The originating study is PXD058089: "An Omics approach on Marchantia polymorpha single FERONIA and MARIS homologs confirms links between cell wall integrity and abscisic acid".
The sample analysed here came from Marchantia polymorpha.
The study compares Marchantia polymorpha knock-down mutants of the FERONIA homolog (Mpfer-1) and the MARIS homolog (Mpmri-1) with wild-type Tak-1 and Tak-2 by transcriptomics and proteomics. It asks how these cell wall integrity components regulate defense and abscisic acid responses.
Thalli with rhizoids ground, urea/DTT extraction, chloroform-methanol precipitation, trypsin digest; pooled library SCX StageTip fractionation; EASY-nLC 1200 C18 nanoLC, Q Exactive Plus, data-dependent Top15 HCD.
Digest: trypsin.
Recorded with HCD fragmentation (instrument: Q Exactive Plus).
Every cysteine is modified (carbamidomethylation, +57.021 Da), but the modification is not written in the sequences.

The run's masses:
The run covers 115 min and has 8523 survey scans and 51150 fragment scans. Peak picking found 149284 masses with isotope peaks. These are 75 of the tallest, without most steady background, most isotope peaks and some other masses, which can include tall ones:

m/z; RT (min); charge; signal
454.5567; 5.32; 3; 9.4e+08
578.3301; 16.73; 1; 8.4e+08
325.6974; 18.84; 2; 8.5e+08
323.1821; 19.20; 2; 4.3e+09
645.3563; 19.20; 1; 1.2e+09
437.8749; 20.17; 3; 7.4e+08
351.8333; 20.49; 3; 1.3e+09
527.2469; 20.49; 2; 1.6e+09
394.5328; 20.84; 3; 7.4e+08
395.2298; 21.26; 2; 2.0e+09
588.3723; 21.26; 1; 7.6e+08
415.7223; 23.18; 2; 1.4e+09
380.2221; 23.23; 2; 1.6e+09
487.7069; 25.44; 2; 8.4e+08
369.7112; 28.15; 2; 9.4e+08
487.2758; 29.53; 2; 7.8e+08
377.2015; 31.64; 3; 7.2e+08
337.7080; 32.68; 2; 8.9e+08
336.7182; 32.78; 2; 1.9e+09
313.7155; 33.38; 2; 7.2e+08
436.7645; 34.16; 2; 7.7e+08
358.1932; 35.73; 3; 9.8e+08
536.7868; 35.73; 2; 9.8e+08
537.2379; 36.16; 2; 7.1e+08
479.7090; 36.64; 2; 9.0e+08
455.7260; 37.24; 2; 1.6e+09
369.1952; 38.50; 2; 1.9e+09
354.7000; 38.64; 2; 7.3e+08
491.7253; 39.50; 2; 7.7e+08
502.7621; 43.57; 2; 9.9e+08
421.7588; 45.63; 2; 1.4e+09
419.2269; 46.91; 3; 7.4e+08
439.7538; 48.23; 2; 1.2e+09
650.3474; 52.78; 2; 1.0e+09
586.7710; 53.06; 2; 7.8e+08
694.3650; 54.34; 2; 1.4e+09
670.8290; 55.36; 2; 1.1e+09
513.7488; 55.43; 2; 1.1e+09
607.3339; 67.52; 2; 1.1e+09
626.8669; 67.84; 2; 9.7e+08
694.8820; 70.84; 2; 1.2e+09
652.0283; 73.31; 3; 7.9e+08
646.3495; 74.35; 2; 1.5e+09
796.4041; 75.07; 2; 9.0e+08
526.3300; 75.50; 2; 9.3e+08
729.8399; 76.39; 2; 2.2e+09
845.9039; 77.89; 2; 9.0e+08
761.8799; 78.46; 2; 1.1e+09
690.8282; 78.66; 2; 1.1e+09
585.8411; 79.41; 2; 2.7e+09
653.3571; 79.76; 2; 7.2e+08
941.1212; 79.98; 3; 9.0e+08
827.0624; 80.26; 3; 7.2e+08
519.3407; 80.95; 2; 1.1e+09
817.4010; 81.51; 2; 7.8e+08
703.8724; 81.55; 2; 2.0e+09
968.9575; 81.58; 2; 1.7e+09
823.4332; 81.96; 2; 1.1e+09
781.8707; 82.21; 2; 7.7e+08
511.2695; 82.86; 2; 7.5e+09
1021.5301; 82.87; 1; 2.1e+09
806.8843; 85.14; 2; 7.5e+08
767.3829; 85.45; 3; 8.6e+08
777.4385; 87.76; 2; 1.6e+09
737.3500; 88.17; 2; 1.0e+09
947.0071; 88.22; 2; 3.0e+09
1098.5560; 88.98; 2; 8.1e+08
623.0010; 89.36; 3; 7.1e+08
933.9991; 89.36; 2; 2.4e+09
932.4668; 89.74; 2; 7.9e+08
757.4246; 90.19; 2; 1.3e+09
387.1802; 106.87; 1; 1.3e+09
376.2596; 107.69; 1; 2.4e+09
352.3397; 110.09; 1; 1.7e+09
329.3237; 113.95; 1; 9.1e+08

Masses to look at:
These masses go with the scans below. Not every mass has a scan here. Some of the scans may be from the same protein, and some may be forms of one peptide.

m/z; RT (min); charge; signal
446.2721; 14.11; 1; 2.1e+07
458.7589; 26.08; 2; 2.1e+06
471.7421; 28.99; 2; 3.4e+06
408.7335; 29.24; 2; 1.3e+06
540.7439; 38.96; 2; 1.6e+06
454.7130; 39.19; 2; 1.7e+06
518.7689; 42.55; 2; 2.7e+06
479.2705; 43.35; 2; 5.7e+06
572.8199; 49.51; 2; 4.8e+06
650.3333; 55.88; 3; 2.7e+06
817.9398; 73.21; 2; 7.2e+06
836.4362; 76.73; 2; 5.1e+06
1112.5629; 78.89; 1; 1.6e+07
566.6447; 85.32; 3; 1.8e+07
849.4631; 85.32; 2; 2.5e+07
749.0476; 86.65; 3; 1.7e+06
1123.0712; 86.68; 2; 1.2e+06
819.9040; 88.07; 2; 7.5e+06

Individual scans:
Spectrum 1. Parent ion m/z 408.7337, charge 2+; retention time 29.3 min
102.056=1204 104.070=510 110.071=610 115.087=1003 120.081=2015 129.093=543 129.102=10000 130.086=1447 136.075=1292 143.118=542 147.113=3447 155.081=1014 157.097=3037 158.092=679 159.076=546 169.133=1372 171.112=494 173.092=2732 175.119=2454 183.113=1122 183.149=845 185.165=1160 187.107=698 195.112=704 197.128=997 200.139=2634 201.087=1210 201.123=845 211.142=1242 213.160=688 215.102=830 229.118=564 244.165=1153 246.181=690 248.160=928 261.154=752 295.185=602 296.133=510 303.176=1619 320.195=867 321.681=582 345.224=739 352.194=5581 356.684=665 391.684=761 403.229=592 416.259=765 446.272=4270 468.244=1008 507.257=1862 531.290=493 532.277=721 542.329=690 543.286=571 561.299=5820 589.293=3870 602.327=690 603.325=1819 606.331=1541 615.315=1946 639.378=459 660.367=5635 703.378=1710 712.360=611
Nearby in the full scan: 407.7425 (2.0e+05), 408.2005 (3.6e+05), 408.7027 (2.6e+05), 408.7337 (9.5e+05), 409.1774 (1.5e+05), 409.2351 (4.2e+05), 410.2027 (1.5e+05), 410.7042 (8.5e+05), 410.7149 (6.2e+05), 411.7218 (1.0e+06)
Rank 1: GVVDTAVR (confidence 0.99)
From: DNA-directed RNA polymerase subunit beta'' (rpoC2, P06274)
Peak identities: {"y1 +R": 175.12, "y3 +AV": 345.22, "y4 +T": 446.27, "y5 +D": 561.30, "y6 +V": 660.37, "b2 +GV": 157.10, "y1-NH3": 158.09, "y6-H2O^2+": 321.68, "a2": 129.10}

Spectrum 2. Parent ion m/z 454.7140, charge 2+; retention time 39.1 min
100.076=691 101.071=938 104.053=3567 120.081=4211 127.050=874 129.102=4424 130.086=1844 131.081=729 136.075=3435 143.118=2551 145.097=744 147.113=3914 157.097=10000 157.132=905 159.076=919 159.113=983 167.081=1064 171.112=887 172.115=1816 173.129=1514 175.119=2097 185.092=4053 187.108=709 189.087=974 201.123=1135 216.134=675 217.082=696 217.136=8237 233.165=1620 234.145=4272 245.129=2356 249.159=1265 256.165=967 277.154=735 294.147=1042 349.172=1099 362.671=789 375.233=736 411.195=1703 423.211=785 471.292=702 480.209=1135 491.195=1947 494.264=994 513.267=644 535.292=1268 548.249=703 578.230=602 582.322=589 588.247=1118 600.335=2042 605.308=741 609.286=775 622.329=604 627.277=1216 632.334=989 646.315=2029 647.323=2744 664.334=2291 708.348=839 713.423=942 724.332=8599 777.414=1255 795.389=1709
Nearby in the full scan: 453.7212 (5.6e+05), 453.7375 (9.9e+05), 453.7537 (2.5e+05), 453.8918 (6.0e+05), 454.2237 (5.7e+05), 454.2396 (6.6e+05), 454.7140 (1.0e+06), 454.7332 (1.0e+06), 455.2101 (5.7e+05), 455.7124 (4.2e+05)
Rank 1: SPPFMDSK (confidence 0.99)
From: C2 domain-containing protein (AXG93_1112s1290, A0A176WCK5)
Peak identities: {"y1 +K": 147.11, "y2 +S": 234.15, "y3 +D": 349.17, "y4 +M": 480.21, "y5 +F": 627.28, "y6 +P": 724.33, "y6^2+": 362.67, "y7^2+ +P": 411.20, "b2 +SP": 185.09, "y1-H2O": 129.10, "y1-NH3": 130.09, "y2-H2O": 216.13, "b2-H2O": 167.08, "a2": 157.10, "internal-PF": 245.13, "internal-PFMD": 491.20, "internal-PFMDS": 578.23, "internal-PPFMD": 588.25, "imm(M)": 104.05, "imm(F)": 120.08}

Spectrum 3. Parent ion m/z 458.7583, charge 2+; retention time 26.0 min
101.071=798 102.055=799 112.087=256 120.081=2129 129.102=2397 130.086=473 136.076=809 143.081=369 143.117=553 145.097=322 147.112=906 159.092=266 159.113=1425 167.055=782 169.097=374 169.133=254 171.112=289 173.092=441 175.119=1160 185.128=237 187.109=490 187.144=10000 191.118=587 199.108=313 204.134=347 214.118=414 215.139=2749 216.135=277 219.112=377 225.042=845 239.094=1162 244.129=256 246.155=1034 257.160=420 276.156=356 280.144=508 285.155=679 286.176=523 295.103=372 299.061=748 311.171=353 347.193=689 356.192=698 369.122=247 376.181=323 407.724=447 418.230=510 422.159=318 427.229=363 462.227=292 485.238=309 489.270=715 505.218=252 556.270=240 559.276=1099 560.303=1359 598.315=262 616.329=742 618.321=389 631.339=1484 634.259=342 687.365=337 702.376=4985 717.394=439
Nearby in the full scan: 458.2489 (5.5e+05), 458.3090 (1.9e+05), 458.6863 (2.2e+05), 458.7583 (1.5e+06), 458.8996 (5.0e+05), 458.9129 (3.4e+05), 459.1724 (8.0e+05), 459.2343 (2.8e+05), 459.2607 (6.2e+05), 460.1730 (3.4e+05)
Rank 1: TLAAAAAAEK (confidence 0.99)
From: Uncharacterized protein (Mp_3g00860, A0AAF6AW17)
Peak identities: {"y1 +K": 147.11, "y2 +E": 276.16, "y3 +A": 347.19, "y4 +A": 418.23, "y5 +A": 489.27, "y6 +A": 560.30, "y7 +A": 631.34, "y8 +A": 702.38, "b2 +TL": 215.14, "b3 +A": 286.18, "y1-H2O": 129.10, "y1-NH3": 130.09, "a2": 187.14, "internal-AA": 143.08, "internal-LA": 185.13, "internal-AAA": 214.12, "internal-AAAA": 285.16, "imm(E)": 102.06}

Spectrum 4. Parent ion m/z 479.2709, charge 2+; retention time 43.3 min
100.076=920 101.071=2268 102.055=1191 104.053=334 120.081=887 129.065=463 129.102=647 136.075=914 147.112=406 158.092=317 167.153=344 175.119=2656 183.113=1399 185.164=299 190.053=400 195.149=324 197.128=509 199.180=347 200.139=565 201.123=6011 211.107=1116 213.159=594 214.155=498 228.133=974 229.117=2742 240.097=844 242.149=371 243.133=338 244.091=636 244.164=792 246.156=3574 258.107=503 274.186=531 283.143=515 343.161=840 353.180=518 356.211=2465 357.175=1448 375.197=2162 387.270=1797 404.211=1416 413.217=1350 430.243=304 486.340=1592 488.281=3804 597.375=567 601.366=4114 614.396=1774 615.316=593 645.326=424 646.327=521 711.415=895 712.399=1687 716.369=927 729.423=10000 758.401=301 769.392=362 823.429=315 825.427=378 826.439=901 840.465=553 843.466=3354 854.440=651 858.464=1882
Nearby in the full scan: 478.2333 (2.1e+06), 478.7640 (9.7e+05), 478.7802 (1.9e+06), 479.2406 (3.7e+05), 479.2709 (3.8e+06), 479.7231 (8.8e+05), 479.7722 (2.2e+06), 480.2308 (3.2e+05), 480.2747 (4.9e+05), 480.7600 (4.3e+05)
Rank 1: VEQLLEAR (confidence 0.99)
From: DNA-directed RNA polymerase subunit beta'' (rpoC2, P06274)
Peak identities: {"y1 +R": 175.12, "y2 +A": 246.16, "y3 +E": 375.20, "y4 +L": 488.28, "y5 +L": 601.37, "y6 +Q": 729.42, "y7 +E": 858.46, "b2 +VE": 229.12, "b3 +Q": 357.18, "y1-NH3": 158.09, "y6-H2O": 711.42, "y6-H2O^2+": 356.21, "b2-H2O": 211.11, "a2": 201.12, "internal-QL-CO": 214.16, "internal-EQ-H2O": 240.10, "internal-QL": 242.15, "internal-LE": 243.13, "internal-EQ": 258.11, "imm(Q)": 101.07, "imm(E)": 102.06}

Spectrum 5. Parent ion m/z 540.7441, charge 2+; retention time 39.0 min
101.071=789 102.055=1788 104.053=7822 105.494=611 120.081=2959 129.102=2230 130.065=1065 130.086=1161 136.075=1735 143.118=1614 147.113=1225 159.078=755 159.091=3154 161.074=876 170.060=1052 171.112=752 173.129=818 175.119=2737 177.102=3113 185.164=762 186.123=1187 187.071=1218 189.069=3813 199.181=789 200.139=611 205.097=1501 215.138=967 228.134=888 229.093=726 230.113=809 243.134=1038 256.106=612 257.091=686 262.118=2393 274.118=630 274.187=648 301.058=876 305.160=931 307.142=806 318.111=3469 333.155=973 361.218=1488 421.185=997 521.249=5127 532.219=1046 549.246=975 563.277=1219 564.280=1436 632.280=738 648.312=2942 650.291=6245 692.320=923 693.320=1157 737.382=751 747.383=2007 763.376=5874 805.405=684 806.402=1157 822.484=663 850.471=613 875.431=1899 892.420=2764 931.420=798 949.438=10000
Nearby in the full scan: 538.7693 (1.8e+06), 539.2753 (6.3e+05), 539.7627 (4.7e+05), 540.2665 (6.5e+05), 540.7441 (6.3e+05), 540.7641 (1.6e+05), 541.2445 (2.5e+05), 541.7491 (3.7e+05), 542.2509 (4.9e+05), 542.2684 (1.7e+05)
Rank 1: MGELECSVR (confidence 0.99)
From: C2 domain-containing protein (AXG93_1112s1290, A0A176WCK5)
Peak identities: {"y1 +R": 175.12, "y2 +V": 274.19, "y3 +S": 361.22, "y4 +C": 521.25, "y5 +E": 650.29, "y6 +L": 763.38, "y7 +E": 892.42, "y8 +G": 949.44, "b2 +MG": 189.07, "b3 +E": 318.11, "y5-H2O": 632.28, "y8-H2O": 931.42, "a2": 161.07, "internal-GE": 187.07, "internal-EL-CO": 215.14, "internal-EL": 243.13, "imm(E)": 102.06, "imm(M)": 104.05}

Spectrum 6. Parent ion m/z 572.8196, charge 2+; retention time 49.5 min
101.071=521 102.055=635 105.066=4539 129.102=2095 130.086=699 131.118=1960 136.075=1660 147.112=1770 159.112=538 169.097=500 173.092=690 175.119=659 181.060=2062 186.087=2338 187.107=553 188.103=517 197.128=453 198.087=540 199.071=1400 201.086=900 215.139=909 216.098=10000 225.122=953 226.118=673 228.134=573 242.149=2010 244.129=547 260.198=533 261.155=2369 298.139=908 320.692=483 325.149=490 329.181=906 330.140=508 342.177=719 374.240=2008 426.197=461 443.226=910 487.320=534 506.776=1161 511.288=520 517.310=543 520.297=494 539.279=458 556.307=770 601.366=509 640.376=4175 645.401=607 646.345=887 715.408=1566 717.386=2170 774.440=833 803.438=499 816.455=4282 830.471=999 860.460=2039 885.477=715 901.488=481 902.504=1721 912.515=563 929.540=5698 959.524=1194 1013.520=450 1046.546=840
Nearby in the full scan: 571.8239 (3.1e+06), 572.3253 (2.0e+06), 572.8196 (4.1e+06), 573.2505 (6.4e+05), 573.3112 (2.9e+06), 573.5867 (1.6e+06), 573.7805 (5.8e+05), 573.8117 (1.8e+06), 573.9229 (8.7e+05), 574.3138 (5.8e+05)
Rank 1: SQLTNNILNK (confidence 0.99)
From: DNA-directed RNA polymerase subunit beta'' (rpoC2, P06274)
Peak identities: {"y1 +K": 147.11, "y2 +N": 261.16, "y3 +L": 374.24, "y4 +I": 487.32, "y5 +N": 601.37, "y6 +N": 715.41, "y7 +T": 816.46, "y8 +L": 929.54, "b2 +SQ": 216.10, "b3 +L": 329.18, "y1-H2O": 129.10, "y1-NH3": 130.09, "y2-NH3": 244.13, "y8-NH3": 912.52, "y9-H2O^2+": 520.30, "b2-H2O": 198.09, "b2-NH3": 199.07, "a2": 188.10, "internal-LT-H2O": 197.13, "internal-LT": 215.14, "internal-NI": 228.13, "internal-QL": 242.15, "internal-TNN": 330.14, "internal-NNI": 342.18, "internal-LTNN": 443.23, "imm(Q)": 101.07}
Further peaks fit a co-eluting peptide: VSELAEQITR/2 at m/z 573.31, with y1 175.12, b2 187.11, y4 517.31, y6 717.39, y7 830.47, y9 1046.55

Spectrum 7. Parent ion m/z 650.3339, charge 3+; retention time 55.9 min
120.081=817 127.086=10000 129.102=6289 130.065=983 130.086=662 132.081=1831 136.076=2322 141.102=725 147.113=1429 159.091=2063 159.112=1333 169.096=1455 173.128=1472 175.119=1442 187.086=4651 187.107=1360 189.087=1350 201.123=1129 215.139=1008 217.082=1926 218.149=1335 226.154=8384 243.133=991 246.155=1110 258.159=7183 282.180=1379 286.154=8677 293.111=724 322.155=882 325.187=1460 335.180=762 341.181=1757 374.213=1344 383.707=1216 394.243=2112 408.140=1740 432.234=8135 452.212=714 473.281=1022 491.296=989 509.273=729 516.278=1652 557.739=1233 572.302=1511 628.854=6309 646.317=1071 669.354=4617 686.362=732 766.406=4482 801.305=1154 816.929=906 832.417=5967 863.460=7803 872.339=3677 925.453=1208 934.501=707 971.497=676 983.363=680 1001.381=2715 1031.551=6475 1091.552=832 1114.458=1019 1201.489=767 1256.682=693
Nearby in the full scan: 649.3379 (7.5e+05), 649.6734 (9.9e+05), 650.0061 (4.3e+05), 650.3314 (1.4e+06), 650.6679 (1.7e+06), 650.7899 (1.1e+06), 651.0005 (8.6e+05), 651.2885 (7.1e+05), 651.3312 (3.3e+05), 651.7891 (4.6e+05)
Rank 1: VWYEDPKPAPPPPQEAK (confidence 0.99)
From: C2 domain-containing protein (AXG93_1112s1290, A0A176WCK5)
Peak identities: {"y1 +K": 147.11, "y2 +A": 218.15, "y5 +PQE": 572.30, "y6 +P": 669.35, "y6^2+": 335.18, "y7 +P": 766.41, "y7^2+": 383.71, "y8 +P": 863.46, "y8^2+": 432.23, "y9 +A": 934.50, "y10 +P": 1031.55, "y10^2+": 516.28, "y12^2+ +PK": 628.85, "y13^2+ +D": 686.36, "y15^2+ +YE": 832.42, "y16^2+ +W": 925.45, "b2 +VW": 286.15, "y1-H2O": 129.10, "y1-NH3": 130.09, "y2-NH3": 201.12, "a2": 258.16, "internal-PA-CO": 141.10, "internal-PA": 169.10, "internal-PK": 226.15, "internal-YE": 293.11, "internal-DPK": 341.18, "internal-PKPA": 394.24, "internal-YED": 408.14, "internal-PPQE": 452.21, "internal-PKPAP": 491.30, "internal-PPPPQE": 646.32, "imm(Y)": 136.08, "imm(W)": 159.09}

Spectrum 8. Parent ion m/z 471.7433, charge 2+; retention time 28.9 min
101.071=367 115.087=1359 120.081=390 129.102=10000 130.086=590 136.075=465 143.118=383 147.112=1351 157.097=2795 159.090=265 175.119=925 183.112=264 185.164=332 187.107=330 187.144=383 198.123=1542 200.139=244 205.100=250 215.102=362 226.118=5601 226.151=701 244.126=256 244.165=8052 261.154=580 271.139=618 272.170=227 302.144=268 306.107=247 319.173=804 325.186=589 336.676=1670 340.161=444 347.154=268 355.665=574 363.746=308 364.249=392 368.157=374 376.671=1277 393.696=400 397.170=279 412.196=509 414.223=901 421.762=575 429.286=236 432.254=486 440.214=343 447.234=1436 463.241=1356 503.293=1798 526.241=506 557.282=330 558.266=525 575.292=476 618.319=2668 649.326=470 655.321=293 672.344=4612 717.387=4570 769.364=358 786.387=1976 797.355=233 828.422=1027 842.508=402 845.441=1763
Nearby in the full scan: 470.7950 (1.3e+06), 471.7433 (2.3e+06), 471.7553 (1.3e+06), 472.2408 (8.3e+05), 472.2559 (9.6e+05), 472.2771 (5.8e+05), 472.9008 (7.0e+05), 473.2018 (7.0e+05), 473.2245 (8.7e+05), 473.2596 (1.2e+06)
Rank 1: GVNPQWNK (confidence 0.99)
From: C2 domain-containing protein (AXG93_1112s1290, A0A176WCK5)
Peak identities: {"y1 +K": 147.11, "y2 +N": 261.15, "y3 +W": 447.23, "y4 +Q": 575.29, "y5 +P": 672.34, "y5^2+": 336.68, "y6 +N": 786.39, "y6^2+": 393.70, "b2 +GV": 157.10, "b3 +N": 271.14, "y1-NH3": 130.09, "y2-NH3": 244.13, "y4-H2O": 557.28, "y4-NH3": 558.27, "y5-NH3": 655.32, "y6-NH3": 769.36, "a2": 129.10, "internal-NPQ": 340.16, "internal-PQW": 412.20, "internal-NPQW": 526.24, "imm(Q)": 101.07, "imm(W)": 159.09}

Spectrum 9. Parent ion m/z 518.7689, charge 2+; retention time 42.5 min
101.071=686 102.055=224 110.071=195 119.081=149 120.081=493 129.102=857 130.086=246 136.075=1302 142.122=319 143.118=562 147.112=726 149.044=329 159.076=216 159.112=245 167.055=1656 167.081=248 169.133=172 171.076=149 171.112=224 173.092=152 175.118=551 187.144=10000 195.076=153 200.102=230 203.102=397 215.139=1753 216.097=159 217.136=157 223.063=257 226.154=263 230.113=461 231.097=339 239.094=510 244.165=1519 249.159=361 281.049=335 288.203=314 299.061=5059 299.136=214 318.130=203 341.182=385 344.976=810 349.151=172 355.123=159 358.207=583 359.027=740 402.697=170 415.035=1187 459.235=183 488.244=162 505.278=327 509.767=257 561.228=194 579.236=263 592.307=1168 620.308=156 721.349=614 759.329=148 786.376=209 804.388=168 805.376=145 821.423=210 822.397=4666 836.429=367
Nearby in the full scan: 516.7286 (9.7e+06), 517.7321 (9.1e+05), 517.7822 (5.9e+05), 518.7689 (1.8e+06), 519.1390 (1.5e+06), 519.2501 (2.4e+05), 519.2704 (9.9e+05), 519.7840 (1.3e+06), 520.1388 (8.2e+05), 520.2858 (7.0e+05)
Rank 1: TITESFNPK (confidence 0.99)
From: C2 domain-containing protein (AXG93_1112s1290, A0A176WCK5)
Peak identities: {"y1 +K": 147.11, "y2 +P": 244.17, "y3 +N": 358.21, "y4 +F": 505.28, "y5 +S": 592.31, "y6 +E": 721.35, "y7 +T": 822.40, "b2 +TI": 215.14, "y1-H2O": 129.10, "y1-NH3": 130.09, "y2-H2O": 226.15, "y3-NH3": 341.18, "y4-NH3": 488.24, "y7-H2O": 804.39, "y7-NH3": 805.38, "y7-H2O^2+": 402.70, "y8-H2O^2+": 459.24, "a2": 187.14, "parent-H2O^2+": 509.77, "internal-TE-CO": 203.10, "internal-TE": 231.10, "internal-TES": 318.13, "internal-SFN": 349.15, "imm(E)": 102.06, "imm(F)": 120.08}

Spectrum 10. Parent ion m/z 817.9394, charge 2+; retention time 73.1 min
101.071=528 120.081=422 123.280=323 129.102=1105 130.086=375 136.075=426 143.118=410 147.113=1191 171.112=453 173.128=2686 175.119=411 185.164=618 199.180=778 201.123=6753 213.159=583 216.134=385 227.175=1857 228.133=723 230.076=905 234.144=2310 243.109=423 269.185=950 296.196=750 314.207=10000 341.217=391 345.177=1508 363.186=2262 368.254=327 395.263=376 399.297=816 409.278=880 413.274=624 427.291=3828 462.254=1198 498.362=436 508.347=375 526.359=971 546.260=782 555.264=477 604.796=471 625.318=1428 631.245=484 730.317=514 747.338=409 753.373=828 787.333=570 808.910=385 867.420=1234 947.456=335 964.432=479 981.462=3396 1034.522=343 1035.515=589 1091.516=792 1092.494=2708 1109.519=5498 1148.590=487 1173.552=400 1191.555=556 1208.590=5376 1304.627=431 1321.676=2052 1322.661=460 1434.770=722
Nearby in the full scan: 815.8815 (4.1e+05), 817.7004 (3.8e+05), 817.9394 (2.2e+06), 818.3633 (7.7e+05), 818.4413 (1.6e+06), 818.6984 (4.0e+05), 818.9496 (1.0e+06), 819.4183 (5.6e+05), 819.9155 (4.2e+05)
Rank 1: SLLLVQNNQYVESK (confidence 0.99)
From: DNA-directed RNA polymerase subunit beta'' (rpoC2, P06274)
Peak identities: {"y1 +K": 147.11, "y2 +S": 234.14, "y3 +E": 363.19, "y4 +V": 462.25, "y5 +Y": 625.32, "y6 +Q": 753.37, "y7 +N": 867.42, "y8 +N": 981.46, "y9 +Q": 1109.52, "y9^2+": 555.26, "y10 +V": 1208.59, "y10^2+": 604.80, "y11 +L": 1321.68, "b2 +SL": 201.12, "b3 +L": 314.21, "b4 +L": 427.29, "b5 +V": 526.36, "y1-H2O": 129.10, "y1-NH3": 130.09, "y2-H2O": 216.13, "y3-H2O": 345.18, "y8-NH3": 964.43, "y9-H2O": 1091.52, "y9-NH3": 1092.49, "y9-H2O^2+": 546.26, "y10-NH3": 1191.56, "b3-H2O": 296.20, "b4-H2O": 409.28, "b5-H2O": 508.35, "a2": 173.13, "a4": 399.30, "a5": 498.36, "internal-LV-CO": 185.16, "internal-LL-CO": 199.18, "internal-LV": 213.16, "internal-LL": 227.18, "internal-VQ": 228.13, "internal-QN": 243.11, "internal-LVQ": 341.22, "imm(Q)": 101.07, "imm(Y)": 136.08}

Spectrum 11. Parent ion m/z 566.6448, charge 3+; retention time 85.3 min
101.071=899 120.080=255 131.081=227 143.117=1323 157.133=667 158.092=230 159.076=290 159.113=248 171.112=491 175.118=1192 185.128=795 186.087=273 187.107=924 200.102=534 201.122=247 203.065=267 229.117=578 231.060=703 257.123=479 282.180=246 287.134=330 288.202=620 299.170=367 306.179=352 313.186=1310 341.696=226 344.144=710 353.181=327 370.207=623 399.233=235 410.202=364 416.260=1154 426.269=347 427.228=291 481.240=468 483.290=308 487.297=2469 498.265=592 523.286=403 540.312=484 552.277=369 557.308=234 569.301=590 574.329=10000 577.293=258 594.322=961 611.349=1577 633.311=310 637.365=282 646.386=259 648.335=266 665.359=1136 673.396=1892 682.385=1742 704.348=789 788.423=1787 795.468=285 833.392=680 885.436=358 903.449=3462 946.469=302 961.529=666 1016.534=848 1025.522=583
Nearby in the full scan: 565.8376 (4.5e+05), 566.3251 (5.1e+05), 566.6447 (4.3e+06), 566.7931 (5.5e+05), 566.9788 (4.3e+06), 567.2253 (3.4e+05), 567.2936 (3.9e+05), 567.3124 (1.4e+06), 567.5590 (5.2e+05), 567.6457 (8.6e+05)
Rank 1: IAQLNAAIDDVSAQLR (confidence 0.99)
From: Uncharacterized protein (Mp_3g00860, A0AAF6AW17)
Peak identities: {"y1 +R": 175.12, "y2 +L": 288.20, "y3 +Q": 416.26, "y4 +A": 487.30, "y5 +S": 574.33, "y6 +V": 673.40, "y7 +D": 788.42, "y8 +D": 903.45, "y9 +I": 1016.53, "b2 +IA": 185.13, "b3 +Q": 313.19, "b4 +L": 426.27, "b5 +N": 540.31, "b6 +A": 611.35, "b7 +A": 682.39, "b8 +I": 795.47, "b10 +DD": 1025.52, "y1-NH3": 158.09, "y3-NH3": 399.23, "y5-NH3": 557.31, "y8-H2O": 885.44, "b5-NH3": 523.29, "b6-NH3": 594.32, "b7-NH3": 665.36, "a2": 157.13, "internal-SA-CO": 131.08, "internal-SA": 159.08, "internal-VS-CO": 159.11, "internal-NA": 186.09, "internal-VS": 187.11, "internal-AQ": 200.10, "internal-ID-CO": 201.12, "internal-DD-CO": 203.07, "internal-ID": 229.12, "internal-DD": 231.06, "internal-NAA": 257.12, "internal-SAQ": 287.13, "internal-LNA": 299.17, "internal-IDD": 344.14, "internal-LNAA": 370.21, "internal-AQLN": 427.23, "imm(Q)": 101.07}

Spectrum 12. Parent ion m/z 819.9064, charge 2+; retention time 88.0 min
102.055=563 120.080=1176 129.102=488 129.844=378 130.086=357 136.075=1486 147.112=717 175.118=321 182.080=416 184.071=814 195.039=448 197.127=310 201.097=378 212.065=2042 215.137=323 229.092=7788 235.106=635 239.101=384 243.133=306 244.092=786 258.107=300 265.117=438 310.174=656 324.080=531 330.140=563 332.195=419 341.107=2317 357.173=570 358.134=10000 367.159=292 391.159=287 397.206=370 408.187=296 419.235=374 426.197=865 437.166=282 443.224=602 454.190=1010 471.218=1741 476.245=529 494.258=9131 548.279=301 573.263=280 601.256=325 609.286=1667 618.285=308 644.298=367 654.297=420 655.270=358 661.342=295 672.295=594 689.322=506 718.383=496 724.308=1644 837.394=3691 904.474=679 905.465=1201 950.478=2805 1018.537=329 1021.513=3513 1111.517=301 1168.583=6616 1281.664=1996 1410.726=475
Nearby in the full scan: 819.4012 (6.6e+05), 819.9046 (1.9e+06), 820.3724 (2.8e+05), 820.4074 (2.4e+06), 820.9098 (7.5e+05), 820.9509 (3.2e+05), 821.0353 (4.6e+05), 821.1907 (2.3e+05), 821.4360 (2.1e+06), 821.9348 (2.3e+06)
Rank 1: NNEIFAILDDPSYK (confidence 0.99)
From: DNA-directed RNA polymerase subunit beta'' (rpoC2, P06274)
Peak identities: {"y1 +K": 147.11, "y2 +Y": 310.17, "y3 +S": 397.21, "y4 +P": 494.26, "y5 +D": 609.29, "y6 +D": 724.31, "y7 +L": 837.39, "y8 +I": 950.48, "y9 +A": 1021.51, "y10 +F": 1168.58, "y11 +I": 1281.66, "b2 +NN": 229.09, "b3 +E": 358.13, "b4 +I": 471.22, "b5 +F": 618.29, "b6 +A": 689.32, "y1-H2O": 129.10, "y1-NH3": 130.09, "y4-H2O": 476.25, "b2-NH3": 212.07, "b3-NH3": 341.11, "b4-NH3": 454.19, "b5-NH3": 601.26, "b6-NH3": 672.30, "a2": 201.10, "a3": 330.14, "a4": 443.22, "internal-EI-CO": 215.14, "internal-EI": 243.13, "internal-NE": 244.09, "internal-IFA": 332.20, "internal-NEI": 357.17, "imm(E)": 102.06, "imm(F)": 120.08, "imm(Y)": 136.08}

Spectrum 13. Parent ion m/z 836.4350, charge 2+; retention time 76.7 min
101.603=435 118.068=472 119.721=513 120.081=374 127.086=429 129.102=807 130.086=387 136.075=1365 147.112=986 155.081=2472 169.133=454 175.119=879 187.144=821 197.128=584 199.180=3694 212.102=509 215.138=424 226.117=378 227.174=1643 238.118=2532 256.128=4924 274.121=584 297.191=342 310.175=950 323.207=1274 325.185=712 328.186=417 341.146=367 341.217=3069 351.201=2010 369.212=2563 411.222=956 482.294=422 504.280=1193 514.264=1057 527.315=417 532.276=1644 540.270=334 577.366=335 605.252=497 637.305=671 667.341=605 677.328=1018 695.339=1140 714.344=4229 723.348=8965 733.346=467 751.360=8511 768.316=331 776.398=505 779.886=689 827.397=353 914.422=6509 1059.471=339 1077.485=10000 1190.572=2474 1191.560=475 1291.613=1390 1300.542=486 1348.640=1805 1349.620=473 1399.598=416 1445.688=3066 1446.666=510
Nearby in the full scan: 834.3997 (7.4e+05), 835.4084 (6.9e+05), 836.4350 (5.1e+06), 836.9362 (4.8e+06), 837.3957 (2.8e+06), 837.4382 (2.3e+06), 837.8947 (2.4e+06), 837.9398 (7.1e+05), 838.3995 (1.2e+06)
Rank 1: ILPGTIYYPNETYK (confidence 0.99)
From: DNA-directed RNA polymerase subunit beta'' (rpoC2, P06274)
Peak identities: {"y1 +K": 147.11, "y2 +Y": 310.18, "y3 +T": 411.22, "y4 +E": 540.27, "y6 +PN": 751.36, "y7 +Y": 914.42, "y8 +Y": 1077.49, "y9 +I": 1190.57, "y10 +T": 1291.61, "y11 +G": 1348.64, "y12 +P": 1445.69, "y12^2+": 723.35, "y13^2+ +L": 779.89, "b2 +IL": 227.17, "b5 +PGT": 482.29, "y1-H2O": 129.10, "y1-NH3": 130.09, "y6-H2O": 733.35, "y8-H2O": 1059.47, "y10-H2O^2+": 637.31, "y12-H2O^2+": 714.34, "b6-H2O": 577.37, "a2": 199.18, "internal-PG-CO": 127.09, "internal-PG": 155.08, "internal-TI-CO": 187.14, "internal-TI-H2O": 197.13, "internal-PN": 212.10, "internal-TI": 215.14, "internal-PGT-H2O": 238.12, "internal-PGT": 256.13, "internal-PNE": 341.15, "internal-LPGT": 369.21, "internal-PGTIY": 532.28, "internal-PNETY": 605.25, "internal-PGTIYY": 695.34, "imm(Y)": 136.08}

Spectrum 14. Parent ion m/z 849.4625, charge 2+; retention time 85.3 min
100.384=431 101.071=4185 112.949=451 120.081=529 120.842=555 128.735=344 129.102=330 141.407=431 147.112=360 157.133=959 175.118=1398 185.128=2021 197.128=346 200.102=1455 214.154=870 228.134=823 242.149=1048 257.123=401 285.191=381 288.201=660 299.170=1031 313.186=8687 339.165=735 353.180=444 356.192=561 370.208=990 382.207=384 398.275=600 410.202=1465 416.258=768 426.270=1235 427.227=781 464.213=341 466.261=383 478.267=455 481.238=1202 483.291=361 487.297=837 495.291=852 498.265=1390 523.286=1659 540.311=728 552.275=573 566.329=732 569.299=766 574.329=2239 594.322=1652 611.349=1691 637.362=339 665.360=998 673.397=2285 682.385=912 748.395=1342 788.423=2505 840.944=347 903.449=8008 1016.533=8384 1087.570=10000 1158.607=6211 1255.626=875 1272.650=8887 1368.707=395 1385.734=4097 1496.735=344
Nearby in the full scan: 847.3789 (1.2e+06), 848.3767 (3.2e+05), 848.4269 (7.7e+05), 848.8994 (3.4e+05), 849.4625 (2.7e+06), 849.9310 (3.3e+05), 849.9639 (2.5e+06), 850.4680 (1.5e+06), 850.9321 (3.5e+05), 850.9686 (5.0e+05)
Same neutral mass as scan 11, at another charge and at about the same time. Recurring here: scan 11's y2, y3, y4, y5, y6, y7, y8 and y9.
Rank 1: IAQLNAAIDDVSAQLR (confidence 0.99)
From: Uncharacterized protein (Mp_3g00860, A0AAF6AW17)
Peak identities: {"y1 +R": 175.12, "y2 +L": 288.20, "y3 +Q": 416.26, "y4 +A": 487.30, "y5 +S": 574.33, "y6 +V": 673.40, "y7 +D": 788.42, "y8 +D": 903.45, "y9 +I": 1016.53, "y10 +A": 1087.57, "y11 +A": 1158.61, "y12 +N": 1272.65, "y13 +L": 1385.73, "b2 +IA": 185.13, "b3 +Q": 313.19, "b4 +L": 426.27, "b5 +N": 540.31, "b6 +A": 611.35, "b7 +A": 682.39, "y12-NH3": 1255.63, "y13-NH3": 1368.71, "y14-H2O^2+": 748.40, "b5-NH3": 523.29, "b6-NH3": 594.32, "b7-NH3": 665.36, "a2": 157.13, "a3": 285.19, "a4": 398.28, "parent-NH3^2+": 840.94, "internal-AQ": 200.10, "internal-QL-CO": 214.15, "internal-LN": 228.13, "internal-QL": 242.15, "internal-NAA": 257.12, "internal-LNA": 299.17, "internal-QLN": 356.19, "internal-LNAA": 370.21, "internal-AQLN": 427.23, "imm(Q)": 101.07}

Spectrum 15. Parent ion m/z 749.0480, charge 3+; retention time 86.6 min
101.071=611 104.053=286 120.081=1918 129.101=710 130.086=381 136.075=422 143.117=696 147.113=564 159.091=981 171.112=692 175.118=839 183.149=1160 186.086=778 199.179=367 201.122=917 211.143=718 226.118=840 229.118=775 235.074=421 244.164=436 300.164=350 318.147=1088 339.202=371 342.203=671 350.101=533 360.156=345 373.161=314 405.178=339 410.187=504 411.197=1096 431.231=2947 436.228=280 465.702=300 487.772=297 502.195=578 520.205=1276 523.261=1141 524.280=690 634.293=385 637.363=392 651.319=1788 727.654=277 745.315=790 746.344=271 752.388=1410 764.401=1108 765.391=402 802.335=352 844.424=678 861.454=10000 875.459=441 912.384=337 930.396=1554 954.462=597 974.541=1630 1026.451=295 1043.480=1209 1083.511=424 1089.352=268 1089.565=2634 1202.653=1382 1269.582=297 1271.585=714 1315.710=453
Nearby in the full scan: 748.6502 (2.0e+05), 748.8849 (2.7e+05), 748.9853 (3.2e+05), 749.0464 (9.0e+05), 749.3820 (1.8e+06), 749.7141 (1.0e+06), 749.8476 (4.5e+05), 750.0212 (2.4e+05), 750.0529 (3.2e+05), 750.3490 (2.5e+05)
Rank 1: GLM(ox)SDPQGQIIDLPIQSNFR (confidence 0.99)
From: DNA-directed RNA polymerase subunit beta'' (rpoC2, P06274)
Peak identities: {"y1 +R": 175.12, "y3 +NF": 436.23, "y4 +S": 523.26, "y5 +Q": 651.32, "y6 +I": 764.40, "y7 +P": 861.45, "y7^2+": 431.23, "y8 +L": 974.54, "y8^2+": 487.77, "y9 +D": 1089.57, "y10 +I": 1202.65, "b2 +GL": 171.11, "b3 +M(ox)": 318.15, "b4 +S": 405.18, "b5 +D": 520.21, "b7 +PQ": 745.32, "b8 +G": 802.34, "b9 +Q": 930.40, "b10 +I": 1043.48, "b12 +ID": 1271.59, "y5-NH3": 634.29, "y7-NH3": 844.42, "b5-H2O": 502.20, "b9-H2O": 912.38, "b10-NH3": 1026.45, "a2": 143.12, "internal-LP-CO": 183.15, "internal-QG": 186.09, "internal-ID-CO": 201.12, "internal-LP": 211.14, "internal-PQ": 226.12, "internal-ID": 229.12, "internal-M(ox)S": 235.07, "internal-PIQ": 339.20, "internal-IID": 342.20, "internal-M(ox)SD": 350.10, "internal-PQGQ": 411.20, "internal-PQGQI": 524.28, "internal-PQGQII": 637.36, "imm(Q)": 101.07, "imm(M)": 104.05, "imm(F)": 120.08}

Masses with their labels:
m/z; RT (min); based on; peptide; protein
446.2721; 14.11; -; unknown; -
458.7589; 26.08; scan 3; TLAAAAAAEK; Uncharacterized protein (A0AAF6AW17)
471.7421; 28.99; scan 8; GVNPQWNK; C2 domain-containing protein (A0A176WCK5)
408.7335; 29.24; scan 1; GVVDTAVR; rpoC2
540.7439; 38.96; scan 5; MGELECSVR; C2 domain-containing protein (A0A176WCK5)
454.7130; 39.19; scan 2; SPPFMDSK; C2 domain-containing protein (A0A176WCK5)
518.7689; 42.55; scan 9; TITESFNPK; C2 domain-containing protein (A0A176WCK5)
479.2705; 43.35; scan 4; VEQLLEAR; rpoC2
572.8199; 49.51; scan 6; SQLTNNILNK; rpoC2
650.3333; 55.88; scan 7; VWYEDPKPAPPPPQEAK; C2 domain-containing protein (A0A176WCK5)
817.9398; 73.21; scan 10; SLLLVQNNQYVESK; rpoC2
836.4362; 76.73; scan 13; ILPGTIYYPNETYK; rpoC2
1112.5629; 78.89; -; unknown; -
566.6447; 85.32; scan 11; IAQLNAAIDDVSAQLR; Uncharacterized protein (A0AAF6AW17)
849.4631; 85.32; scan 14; IAQLNAAIDDVSAQLR; Uncharacterized protein (A0AAF6AW17)
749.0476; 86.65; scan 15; GLM(ox)SDPQGQIIDLPIQSNFR; rpoC2
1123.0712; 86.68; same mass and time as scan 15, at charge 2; GLM(ox)SDPQGQIIDLPIQSNFR; rpoC2
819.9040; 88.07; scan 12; NNEIFAILDDPSYK; rpoC2

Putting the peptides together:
- Scans 1, 4, 6, 10, 12, 13 and 15: 7 peptides of DNA-directed RNA polymerase subunit beta'' (rpoC2, P06274). These scans cover residues 151-170, 188-195, 402-415, 536-545, 591-604, 704-717 and 1142-1149 of its 1386 residues.
- Scans 2, 5, 7, 8 and 9: 5 peptides of C2 domain-containing protein (AXG93_1112s1290, A0A176WCK5). These scans cover residues 128-144, 409-416, 563-571, 646-654 and 801-808 of its 1123 residues.
- Scans 3, 11 and 14: 2 peptides of Uncharacterized protein (Mp_3g00860, A0AAF6AW17). These scans cover residues 106-115 and 173-188 of its 208 residues.